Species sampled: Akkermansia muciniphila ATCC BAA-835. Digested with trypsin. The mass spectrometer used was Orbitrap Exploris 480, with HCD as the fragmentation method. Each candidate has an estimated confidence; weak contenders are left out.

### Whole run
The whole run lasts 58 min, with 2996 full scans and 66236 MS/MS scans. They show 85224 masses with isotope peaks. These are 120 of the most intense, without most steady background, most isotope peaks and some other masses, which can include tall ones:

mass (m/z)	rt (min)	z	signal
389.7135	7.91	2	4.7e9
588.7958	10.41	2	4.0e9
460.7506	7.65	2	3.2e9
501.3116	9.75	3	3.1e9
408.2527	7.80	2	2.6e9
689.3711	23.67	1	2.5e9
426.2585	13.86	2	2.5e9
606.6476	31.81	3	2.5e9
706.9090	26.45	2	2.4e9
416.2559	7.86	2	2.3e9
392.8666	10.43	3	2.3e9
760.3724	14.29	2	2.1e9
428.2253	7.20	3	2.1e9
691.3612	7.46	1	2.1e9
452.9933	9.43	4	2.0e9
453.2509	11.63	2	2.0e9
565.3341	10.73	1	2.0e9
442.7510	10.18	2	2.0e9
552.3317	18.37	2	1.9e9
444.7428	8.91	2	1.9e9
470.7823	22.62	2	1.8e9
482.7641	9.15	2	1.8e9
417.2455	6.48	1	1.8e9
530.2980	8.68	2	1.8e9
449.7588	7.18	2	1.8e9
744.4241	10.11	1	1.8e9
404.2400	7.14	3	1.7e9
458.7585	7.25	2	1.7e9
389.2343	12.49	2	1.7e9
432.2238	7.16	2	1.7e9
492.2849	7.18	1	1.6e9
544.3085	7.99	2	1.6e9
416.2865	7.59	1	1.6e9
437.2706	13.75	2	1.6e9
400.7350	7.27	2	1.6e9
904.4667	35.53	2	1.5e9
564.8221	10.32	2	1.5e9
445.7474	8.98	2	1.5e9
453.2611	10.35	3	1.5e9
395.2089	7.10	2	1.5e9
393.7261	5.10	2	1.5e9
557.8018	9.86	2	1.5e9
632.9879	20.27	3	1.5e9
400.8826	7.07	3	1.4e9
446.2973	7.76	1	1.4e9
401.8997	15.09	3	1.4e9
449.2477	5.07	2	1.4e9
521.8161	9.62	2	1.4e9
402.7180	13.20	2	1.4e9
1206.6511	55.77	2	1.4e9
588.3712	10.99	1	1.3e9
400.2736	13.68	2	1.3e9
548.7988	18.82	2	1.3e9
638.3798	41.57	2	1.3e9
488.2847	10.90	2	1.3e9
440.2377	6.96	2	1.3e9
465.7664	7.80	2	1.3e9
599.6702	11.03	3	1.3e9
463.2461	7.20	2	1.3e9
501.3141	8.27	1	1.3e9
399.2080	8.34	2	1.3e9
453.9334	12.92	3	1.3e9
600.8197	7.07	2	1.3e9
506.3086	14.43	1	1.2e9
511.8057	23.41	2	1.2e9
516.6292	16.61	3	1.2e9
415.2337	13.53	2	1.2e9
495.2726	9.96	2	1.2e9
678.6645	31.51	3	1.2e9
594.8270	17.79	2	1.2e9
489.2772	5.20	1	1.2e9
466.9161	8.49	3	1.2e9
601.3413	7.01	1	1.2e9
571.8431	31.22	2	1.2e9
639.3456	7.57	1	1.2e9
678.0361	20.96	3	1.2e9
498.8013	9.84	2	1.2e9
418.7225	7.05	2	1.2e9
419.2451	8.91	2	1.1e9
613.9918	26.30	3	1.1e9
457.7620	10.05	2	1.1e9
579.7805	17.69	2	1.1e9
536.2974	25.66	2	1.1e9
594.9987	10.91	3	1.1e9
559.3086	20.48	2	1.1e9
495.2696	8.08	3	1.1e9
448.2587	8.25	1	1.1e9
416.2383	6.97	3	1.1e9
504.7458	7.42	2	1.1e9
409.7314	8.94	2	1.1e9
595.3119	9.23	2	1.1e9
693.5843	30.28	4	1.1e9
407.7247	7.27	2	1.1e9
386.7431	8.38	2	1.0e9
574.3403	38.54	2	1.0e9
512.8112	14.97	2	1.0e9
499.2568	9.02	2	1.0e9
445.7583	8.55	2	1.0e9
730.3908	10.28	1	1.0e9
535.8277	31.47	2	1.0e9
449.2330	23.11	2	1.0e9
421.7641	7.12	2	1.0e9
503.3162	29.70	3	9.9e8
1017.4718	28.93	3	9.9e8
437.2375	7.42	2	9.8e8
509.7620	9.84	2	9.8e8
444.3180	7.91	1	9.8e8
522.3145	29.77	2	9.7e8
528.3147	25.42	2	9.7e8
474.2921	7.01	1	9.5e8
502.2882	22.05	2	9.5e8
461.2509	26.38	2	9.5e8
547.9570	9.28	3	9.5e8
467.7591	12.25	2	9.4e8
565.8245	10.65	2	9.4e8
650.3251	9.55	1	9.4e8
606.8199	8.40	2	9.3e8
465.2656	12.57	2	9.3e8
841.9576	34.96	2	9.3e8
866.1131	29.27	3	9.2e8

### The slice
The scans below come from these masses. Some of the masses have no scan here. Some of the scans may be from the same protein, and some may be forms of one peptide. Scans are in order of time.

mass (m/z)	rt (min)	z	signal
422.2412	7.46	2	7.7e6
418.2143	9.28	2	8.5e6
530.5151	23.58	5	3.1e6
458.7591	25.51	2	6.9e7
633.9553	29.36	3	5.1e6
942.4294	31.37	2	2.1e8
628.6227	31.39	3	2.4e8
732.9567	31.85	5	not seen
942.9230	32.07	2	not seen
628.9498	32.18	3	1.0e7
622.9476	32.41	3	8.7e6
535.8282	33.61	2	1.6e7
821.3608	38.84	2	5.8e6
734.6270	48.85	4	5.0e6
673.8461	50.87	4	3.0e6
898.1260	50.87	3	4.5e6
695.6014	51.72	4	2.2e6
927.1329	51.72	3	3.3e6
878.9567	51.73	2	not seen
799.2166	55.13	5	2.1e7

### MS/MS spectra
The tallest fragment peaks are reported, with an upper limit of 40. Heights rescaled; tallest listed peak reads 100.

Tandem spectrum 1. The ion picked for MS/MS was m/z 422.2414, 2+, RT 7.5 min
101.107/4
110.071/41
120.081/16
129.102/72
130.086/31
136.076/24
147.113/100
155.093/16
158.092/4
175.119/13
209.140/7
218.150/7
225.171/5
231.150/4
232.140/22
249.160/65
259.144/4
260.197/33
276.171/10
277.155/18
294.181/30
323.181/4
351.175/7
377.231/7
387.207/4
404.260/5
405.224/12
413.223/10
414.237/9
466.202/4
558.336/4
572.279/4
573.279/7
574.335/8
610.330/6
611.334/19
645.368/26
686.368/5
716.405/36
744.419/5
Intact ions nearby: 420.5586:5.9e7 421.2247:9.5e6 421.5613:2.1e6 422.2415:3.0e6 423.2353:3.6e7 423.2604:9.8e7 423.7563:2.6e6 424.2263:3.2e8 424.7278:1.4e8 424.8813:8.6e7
Peptide: KGDKPNGK
Chance of being right: 0.50
Next best: other [0.50]
Matched peaks:
ion	m/z
y1	147.11
y1-H2O	129.10
y1-NH3	130.09
a1	101.11

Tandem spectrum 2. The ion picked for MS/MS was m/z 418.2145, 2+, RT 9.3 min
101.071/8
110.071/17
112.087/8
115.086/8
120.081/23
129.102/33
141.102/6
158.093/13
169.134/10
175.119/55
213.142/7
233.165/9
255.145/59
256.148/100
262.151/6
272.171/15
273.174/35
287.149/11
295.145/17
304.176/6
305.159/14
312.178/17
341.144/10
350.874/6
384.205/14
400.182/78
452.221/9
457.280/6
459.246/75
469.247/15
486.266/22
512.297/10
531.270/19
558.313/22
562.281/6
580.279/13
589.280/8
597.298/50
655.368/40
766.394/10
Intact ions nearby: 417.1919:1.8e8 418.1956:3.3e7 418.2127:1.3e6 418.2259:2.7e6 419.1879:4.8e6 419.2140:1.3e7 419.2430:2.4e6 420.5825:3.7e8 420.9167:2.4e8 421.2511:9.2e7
Peptide: none found

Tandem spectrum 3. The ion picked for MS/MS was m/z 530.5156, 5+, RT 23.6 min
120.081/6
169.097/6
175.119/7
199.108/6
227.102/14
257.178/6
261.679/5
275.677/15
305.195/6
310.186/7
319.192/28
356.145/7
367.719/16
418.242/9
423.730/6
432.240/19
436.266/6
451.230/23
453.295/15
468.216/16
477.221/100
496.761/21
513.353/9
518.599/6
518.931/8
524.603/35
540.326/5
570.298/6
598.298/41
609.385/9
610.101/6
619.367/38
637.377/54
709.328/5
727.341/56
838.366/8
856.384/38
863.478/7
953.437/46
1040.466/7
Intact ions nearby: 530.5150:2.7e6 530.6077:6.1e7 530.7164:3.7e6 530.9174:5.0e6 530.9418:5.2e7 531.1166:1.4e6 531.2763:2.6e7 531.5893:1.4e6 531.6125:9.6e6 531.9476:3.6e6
Peptide: none found
Part of the spectrum fits: KRPAPSPEEFFER [z=3] - y1 175.12, y3 451.23, b4 453.30, y4 598.30, b6 637.38, y5 727.34, y6 856.38, b8 863.48, y7 953.44, y8 1040.47

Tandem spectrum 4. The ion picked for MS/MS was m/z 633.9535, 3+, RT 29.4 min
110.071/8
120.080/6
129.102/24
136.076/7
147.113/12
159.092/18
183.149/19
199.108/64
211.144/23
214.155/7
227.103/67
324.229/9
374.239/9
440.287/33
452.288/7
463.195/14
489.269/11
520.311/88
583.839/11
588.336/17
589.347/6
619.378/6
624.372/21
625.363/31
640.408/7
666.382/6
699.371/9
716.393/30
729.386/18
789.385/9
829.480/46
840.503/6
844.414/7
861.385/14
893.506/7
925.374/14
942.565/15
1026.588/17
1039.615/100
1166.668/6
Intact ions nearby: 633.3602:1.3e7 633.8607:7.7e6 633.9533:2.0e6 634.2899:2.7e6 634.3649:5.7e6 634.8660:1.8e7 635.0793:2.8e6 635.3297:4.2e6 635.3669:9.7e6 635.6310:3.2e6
Peptide: DKNGNFIWPGYGDNM[+15.9949]R
Chance of being right: 0.60
Next best: other [0.40]
Matched peaks:
ion	m/z
y8	925.37
y8++	463.20
b7	789.39
y8-CH4SO	861.39
b2-NH3	227.10
immonium F	120.08
immonium Y	136.08
immonium W	159.09
Apparently also in the isolation window: PEPLLQVDNLK [z=2] - y1 147.11, y3 374.24, y4 489.27, y5 588.34, y6 716.39, y7 829.48, y8 942.57, y9 1039.62

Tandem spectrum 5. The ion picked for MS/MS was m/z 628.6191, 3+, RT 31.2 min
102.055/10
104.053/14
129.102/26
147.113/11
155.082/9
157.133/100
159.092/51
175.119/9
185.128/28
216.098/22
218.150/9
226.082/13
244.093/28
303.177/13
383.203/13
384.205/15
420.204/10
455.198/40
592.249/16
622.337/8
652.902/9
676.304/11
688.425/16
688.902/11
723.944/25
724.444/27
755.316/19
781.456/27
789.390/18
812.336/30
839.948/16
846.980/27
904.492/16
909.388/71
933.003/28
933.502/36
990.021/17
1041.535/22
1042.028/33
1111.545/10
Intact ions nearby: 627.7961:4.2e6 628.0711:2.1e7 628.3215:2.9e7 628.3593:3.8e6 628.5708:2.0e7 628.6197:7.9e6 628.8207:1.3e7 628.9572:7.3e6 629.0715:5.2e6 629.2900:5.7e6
Peptide: DKNGNFIWPGYGDNMR
Chance of being right: 0.99
Next best: none close
Matched peaks:
ion	m/z
y1	175.12
y3	420.20
y5	592.25
y6	755.32
y7	812.34
y8	909.39
y8++	455.20
b6	676.30
b7	789.39
immonium M	104.05
immonium W	159.09

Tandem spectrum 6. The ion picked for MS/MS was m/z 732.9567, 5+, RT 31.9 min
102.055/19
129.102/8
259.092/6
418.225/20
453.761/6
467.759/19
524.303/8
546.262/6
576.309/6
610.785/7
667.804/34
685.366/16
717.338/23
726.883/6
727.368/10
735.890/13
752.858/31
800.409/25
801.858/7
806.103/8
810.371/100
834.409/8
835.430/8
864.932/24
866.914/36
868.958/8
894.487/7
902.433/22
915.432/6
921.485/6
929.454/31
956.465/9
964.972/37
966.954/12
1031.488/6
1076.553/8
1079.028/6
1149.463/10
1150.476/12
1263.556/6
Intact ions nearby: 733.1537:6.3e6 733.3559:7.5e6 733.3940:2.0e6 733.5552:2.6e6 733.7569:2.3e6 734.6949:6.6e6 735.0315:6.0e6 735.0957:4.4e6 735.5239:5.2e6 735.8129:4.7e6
Peptide: TGGYRDALKNPPVTEEEAIDAVNEMNRYQSHR
Chance of being right: 0.90
Next best: none close
Matched peaks:
ion	m/z
y8++	546.26
y9++	610.79
y10++	667.80
y11++	717.34
y12++	752.86
y13++	810.37
y14++	866.91
y15++	902.43
y16++	966.95
b8	834.41
b10	1076.55
b13++	685.37
b14++	735.89
b15++	800.41
b16++	864.93
b17++	929.45
b18++	964.97
b20++	1079.03
y13-NH3++	801.86
b14-H2O++	726.88
b18-NH3++	956.47
int(EE)	259.09
immonium E	102.06

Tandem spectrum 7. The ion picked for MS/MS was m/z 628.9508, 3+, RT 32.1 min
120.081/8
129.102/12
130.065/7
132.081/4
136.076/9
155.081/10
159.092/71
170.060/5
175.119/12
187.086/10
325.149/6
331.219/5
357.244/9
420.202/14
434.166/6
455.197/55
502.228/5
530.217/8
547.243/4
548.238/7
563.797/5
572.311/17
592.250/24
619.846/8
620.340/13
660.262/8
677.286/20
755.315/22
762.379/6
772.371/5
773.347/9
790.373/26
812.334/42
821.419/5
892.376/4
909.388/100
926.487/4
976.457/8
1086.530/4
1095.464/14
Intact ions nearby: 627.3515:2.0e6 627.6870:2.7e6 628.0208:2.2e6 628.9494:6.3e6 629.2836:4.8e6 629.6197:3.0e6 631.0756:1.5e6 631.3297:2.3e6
Peptide: DKDGNFIWPGYGDNMR
Chance of being right: 0.98
Next best: none close
Matched peaks:
ion	m/z
y1	175.12
y3	420.20
y5	592.25
y6	755.32
y7	812.33
y8	909.39
y8++	455.20
y9	1095.46
y9++	548.24
b5	530.22
b6	677.29
b7	790.37
b8	976.46
b6-NH3	660.26
b7-NH3	773.35
a5	502.23
a7	762.38
int(PG)	155.08
int(DGNF)	434.17
immonium F	120.08
immonium Y	136.08
immonium W	159.09

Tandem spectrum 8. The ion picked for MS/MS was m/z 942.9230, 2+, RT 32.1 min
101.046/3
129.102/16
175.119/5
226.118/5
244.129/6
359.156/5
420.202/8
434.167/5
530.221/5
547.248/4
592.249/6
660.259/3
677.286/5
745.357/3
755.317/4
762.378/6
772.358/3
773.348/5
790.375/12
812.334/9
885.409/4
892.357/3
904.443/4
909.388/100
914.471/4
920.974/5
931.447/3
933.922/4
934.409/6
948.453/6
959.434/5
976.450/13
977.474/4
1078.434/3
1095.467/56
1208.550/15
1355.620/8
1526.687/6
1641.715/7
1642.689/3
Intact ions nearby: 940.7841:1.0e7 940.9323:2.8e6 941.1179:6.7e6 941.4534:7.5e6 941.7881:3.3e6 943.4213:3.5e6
Same neutral mass as scan 7, in a different charge state and at about the same time. Recurring here: scan 7's b8, y1, y3, y5, y6, y7, y8 and y9.
Peptide: DKDGNFIWPGYGDNMR
Chance of being right: 0.99
Next best: none close
Matched peaks:
ion	m/z
y1	175.12
y3	420.20
y5	592.25
y6	755.32
y7	812.33
y8	909.39
y9	1095.47
y10	1208.55
y11	1355.62
y13	1526.69
y14	1641.72
y15++	885.41
b2	244.13
b3	359.16
b5	530.22
b6	677.29
b7	790.38
b8	976.45
y8-NH3	892.36
y9-NH3	1078.43
b2-H2O	226.12
b6-NH3	660.26
b7-H2O	772.36
b7-NH3	773.35
b8-NH3	959.43
a7	762.38
a8	948.45
p-H2O++	933.92
p-NH3++	934.41
int(DGNF)	434.17

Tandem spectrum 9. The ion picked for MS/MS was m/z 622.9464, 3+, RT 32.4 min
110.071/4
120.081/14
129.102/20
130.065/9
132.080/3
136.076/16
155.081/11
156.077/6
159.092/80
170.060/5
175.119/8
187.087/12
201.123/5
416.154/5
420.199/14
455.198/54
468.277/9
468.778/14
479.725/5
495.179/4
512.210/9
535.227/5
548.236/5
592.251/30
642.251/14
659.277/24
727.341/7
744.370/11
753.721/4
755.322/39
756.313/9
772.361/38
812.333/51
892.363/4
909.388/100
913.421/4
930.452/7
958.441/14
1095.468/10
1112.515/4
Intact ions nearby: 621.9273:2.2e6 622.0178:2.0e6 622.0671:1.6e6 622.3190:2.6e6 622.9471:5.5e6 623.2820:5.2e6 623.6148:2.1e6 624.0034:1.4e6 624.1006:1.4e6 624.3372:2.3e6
Peptide: DKN[-17.0265]GNFIWPGYGDNMR
Chance of being right: 0.35
Next best: DKNGN[-17.0265]FIWPGYGDNMR [0.35]; other [0.30]
Matched peaks (top candidate):
ion	m/z
y1	175.12
y3	420.20
y4	535.23
y5	592.25
y6	755.32
y7	812.33
y8	909.39
y8++	455.20
y9	1095.47
y9++	548.24
b5	512.21
b6	659.28
b7	772.36
b8	958.44
b8++	479.73
b10	1112.52
y8-NH3	892.36
b5-NH3	495.18
b6-NH3	642.25
a7	744.37
a8	930.45
int(PG)	155.08
int(N[-17.0265]GNF)	416.15
immonium F	120.08
immonium Y	136.08
immonium W	159.09

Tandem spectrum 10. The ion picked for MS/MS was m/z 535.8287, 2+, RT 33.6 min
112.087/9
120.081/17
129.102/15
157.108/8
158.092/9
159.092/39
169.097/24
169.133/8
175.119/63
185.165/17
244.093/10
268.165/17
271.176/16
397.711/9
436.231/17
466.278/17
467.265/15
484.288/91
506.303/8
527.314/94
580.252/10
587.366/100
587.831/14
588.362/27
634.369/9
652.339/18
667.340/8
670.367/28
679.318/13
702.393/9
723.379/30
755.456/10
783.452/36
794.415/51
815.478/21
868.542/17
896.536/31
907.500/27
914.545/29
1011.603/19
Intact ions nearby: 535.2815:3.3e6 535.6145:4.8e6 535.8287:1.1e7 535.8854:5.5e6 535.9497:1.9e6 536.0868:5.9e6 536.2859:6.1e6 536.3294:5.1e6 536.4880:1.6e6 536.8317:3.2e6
Peptide: RVLDWILR
Chance of being right: 0.99
Next best: none close
Matched peaks:
ion	m/z
y1	175.12
y4	587.37
y5	702.39
y6	815.48
y7	914.55
b4	484.29
b5	670.37
b6	783.45
b7	896.54
y1-H2O	157.11
y1-NH3	158.09
y2-NH3	271.18
b4-H2O	466.28
b4-NH3	467.27
a6	755.46
a7	868.54
p-NH3++	527.31
immonium R-NH3	112.09
immonium W	159.09

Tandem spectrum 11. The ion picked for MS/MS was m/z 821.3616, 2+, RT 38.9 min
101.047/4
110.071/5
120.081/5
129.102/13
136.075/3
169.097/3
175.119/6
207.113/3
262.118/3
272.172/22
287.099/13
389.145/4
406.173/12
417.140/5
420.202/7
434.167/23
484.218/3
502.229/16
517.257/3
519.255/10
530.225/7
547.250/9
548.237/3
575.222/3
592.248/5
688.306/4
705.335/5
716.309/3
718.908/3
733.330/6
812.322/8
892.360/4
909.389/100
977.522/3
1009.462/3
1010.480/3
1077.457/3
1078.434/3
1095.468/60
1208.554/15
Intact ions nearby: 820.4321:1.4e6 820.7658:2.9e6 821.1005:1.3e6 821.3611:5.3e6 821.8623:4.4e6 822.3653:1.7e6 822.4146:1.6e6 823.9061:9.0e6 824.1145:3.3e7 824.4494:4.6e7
Against scan 7, this peptide measures about 243.12 Da lighter. The peaks in common include scan 7's y1, y3, y5, y8, y9 and y9++. Moved by the same mass: scan 7's b5 to 287.10 (b3 here), b6 to 434.17 (b4 here), b7 to 547.25 (b5 here), b8 to 733.33 (b6 here).
Peptide: DGNFIWPGYGDNMR
Chance of being right: 0.99
Next best: none close
Matched peaks:
ion	m/z
y1	175.12
y3	420.20
y5	592.25
y8	909.39
y9	1095.47
y9++	548.24
y10	1208.55
b3	287.10
b4	434.17
b5	547.25
b6	733.33
y5-NH3	575.22
y8-NH3	892.36
y9-H2O	1077.46
y9-NH3	1078.43
b4-NH3	417.14
b5-NH3	530.23
b6-NH3	716.31
a4	406.17
a5	519.26
a6	705.34
int(NF)	262.12
immonium F	120.08
immonium Y	136.08

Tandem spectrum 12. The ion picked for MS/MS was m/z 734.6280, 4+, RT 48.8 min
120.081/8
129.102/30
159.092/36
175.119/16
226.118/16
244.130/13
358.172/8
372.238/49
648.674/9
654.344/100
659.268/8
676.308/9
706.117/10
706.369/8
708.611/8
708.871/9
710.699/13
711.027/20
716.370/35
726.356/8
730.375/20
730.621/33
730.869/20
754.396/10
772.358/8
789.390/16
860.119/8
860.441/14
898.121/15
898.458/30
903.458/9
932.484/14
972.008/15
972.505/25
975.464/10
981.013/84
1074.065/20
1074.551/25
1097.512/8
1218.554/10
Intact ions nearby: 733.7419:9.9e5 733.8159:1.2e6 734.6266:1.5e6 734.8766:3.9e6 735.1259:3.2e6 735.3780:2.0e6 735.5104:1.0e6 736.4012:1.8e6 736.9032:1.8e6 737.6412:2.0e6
Relative to scan 5, this peptide measures about 1051.65 Da heavier. The peaks in common include that scan's b6, b7 and y1. Shifted by that mass, divided by the ion's charge: scan 5's y8++ to 981.01 (y16++ here).
Peptide: DKNGNFIWPGYGDNMRVLDWILRR
Chance of being right: 0.90
Next best: none close
Matched peaks:
ion	m/z
y1	175.12
y5++	372.24
y15++	932.48
y16++	981.01
y16+++	654.34
y17++	1074.07
y17+++	716.37
y21+++	860.12
y22+++	898.12
b2	244.13
b3	358.17
b6	676.31
b7	789.39
b8	975.46
y16-H2O++	972.01
y16-NH3++	972.51
b2-H2O	226.12
b6-NH3	659.27
b7-NH3	772.36
p-NH3++++	730.38
immonium F	120.08
immonium W	159.09
p-NH3++++ iso1	730.62
p-NH3++++ iso2	730.87
y22+++ iso1	898.46

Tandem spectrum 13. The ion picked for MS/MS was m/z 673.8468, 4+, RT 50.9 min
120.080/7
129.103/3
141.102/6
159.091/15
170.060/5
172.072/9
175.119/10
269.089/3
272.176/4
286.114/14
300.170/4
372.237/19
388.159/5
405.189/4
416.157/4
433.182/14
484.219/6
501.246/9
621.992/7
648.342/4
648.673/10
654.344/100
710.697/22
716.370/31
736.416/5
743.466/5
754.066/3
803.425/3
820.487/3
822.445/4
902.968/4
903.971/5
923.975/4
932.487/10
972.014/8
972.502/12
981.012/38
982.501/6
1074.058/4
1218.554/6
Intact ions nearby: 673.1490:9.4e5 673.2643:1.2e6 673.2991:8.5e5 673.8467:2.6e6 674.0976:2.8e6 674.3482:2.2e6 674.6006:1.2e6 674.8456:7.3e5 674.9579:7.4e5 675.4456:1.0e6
Compared with scan 12, the neutral mass is about 243.12 Da lighter. The peaks in common include scan 12's y1, y5++, y15++, y16++, y16+++, y17++ and y17+++. Shifted by that mass: that scan's b6 to 433.18 (b4 here).
Peptide: NGNFIWPGYGDNMRVLDWILRR
Chance of being right: 0.99
Next best: none close
Matched peaks:
ion	m/z
y1	175.12
y5	743.47
y5++	372.24
y11++	736.42
y13++	822.45
y14++	903.97
y15++	932.49
y15+++	621.99
y16++	981.01
y16+++	654.34
y17++	1074.06
y17+++	716.37
y18+++	754.07
b2	172.07
b3	286.11
b4	433.18
y15-NH3++	923.98
y16-H2O++	972.01
y16-NH3++	972.50
b3-NH3	269.09
b4-NH3	416.16
a4	405.19
int(IW-CO)	272.18
int(IW)	300.17
immonium F	120.08
immonium W	159.09

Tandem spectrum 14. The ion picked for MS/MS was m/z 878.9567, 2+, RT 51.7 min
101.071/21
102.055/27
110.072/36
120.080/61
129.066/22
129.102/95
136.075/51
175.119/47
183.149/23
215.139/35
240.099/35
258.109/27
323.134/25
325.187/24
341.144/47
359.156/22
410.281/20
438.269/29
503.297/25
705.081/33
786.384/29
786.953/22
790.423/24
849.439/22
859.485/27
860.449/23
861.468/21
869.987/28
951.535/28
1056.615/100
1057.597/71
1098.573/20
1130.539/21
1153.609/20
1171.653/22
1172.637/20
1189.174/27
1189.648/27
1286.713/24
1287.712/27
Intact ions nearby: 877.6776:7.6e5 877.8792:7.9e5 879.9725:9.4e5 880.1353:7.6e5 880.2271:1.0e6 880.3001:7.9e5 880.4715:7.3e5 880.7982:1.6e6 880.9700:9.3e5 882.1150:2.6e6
Peptide: no reliable match

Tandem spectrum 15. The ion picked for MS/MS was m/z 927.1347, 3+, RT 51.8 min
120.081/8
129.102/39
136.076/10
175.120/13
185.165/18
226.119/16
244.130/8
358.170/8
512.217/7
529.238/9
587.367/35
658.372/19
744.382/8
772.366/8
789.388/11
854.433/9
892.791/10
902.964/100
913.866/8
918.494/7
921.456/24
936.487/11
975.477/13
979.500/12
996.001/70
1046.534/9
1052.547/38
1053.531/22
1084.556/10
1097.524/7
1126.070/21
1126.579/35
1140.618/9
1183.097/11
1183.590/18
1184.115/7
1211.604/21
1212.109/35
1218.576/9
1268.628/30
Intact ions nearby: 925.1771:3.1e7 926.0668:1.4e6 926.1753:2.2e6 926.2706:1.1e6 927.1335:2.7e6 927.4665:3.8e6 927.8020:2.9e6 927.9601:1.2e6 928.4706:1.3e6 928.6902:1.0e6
Against scan 12, the neutral mass is about 156.10 Da lighter. The peaks in common include that scan's b2, b3, b7, b8 and y1. Moved by the same mass, divided by the ion's charge: scan 12's y15++ to 854.43 (y14++ here), y16++ to 902.96 (y15++ here), y17++ to 996.00 (y16++ here).
Peptide: DKNGNFIWPGYGDNMRVLDWILR
Chance of being right: 0.99
Next best: none close
Matched peaks:
ion	m/z
y1	175.12
y4	587.37
y10++	658.37
y12++	744.38
y14++	854.43
y15++	902.96
y16++	996.00
y17++	1052.55
y18++	1126.07
y19++	1183.10
y20++	1211.60
y21++	1268.63
b2	244.13
b3	358.17
b5	529.24
b7	789.39
b8	975.48
b2-H2O	226.12
b5-NH3	512.22
b7-NH3	772.37
p-NH3+++	921.46
immonium F	120.08
immonium Y	136.08
y18++ iso1	1126.58
y19++ iso1	1183.59
y20++ iso1	1212.11

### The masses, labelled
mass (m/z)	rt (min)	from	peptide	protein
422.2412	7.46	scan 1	KGDKPNGK (uncertain)	a variant or close relative of PA14 domain-containing protein (B2UQW1), if the peptide is right
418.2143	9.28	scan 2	unknown	-
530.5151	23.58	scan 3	unknown	-
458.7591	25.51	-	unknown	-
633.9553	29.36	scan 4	DKNGNFIWPGYGDNM[+15.9949]R (uncertain)	pckG, if the peptide is right
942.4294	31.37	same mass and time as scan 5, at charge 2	DKNGNFIWPGYGDNMR	pckG
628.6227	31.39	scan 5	DKNGNFIWPGYGDNMR	pckG
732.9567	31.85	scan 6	TGGYRDALKNPPVTEEEAIDAVNEMNRYQSHR	PA14 domain-containing protein (B2UQW1)
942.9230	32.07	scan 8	DKDGNFIWPGYGDNMR	pckG (or a close relative)
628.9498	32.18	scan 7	DKDGNFIWPGYGDNMR	pckG (or a close relative)
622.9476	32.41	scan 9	DKN[-17.0265]GNFIWPGYGDNMR (only a guess)	pckG, if the peptide is right
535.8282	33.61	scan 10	RVLDWILR	pckG
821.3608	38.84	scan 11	DGNFIWPGYGDNMR	pckG (or a close relative)
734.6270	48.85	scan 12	DKNGNFIWPGYGDNMRVLDWILRR	pckG
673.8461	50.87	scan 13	NGNFIWPGYGDNMRVLDWILRR	pckG
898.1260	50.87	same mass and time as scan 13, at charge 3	NGNFIWPGYGDNMRVLDWILRR	pckG
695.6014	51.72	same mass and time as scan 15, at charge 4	DKNGNFIWPGYGDNMRVLDWILR	pckG
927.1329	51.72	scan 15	DKNGNFIWPGYGDNMRVLDWILR	pckG
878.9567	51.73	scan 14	unknown	-
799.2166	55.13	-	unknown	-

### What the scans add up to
- Scans 5, 7, 8, 10, 11, 12, 13 and 15: 7 peptides of Phosphoenolpyruvate carboxykinase [GTP] (pckG, B2URF0). These scans cover residues 507-530 of its 608 residues. 2 of the peptides could also come from a close relative. Scans 4 and 9 may belong here too.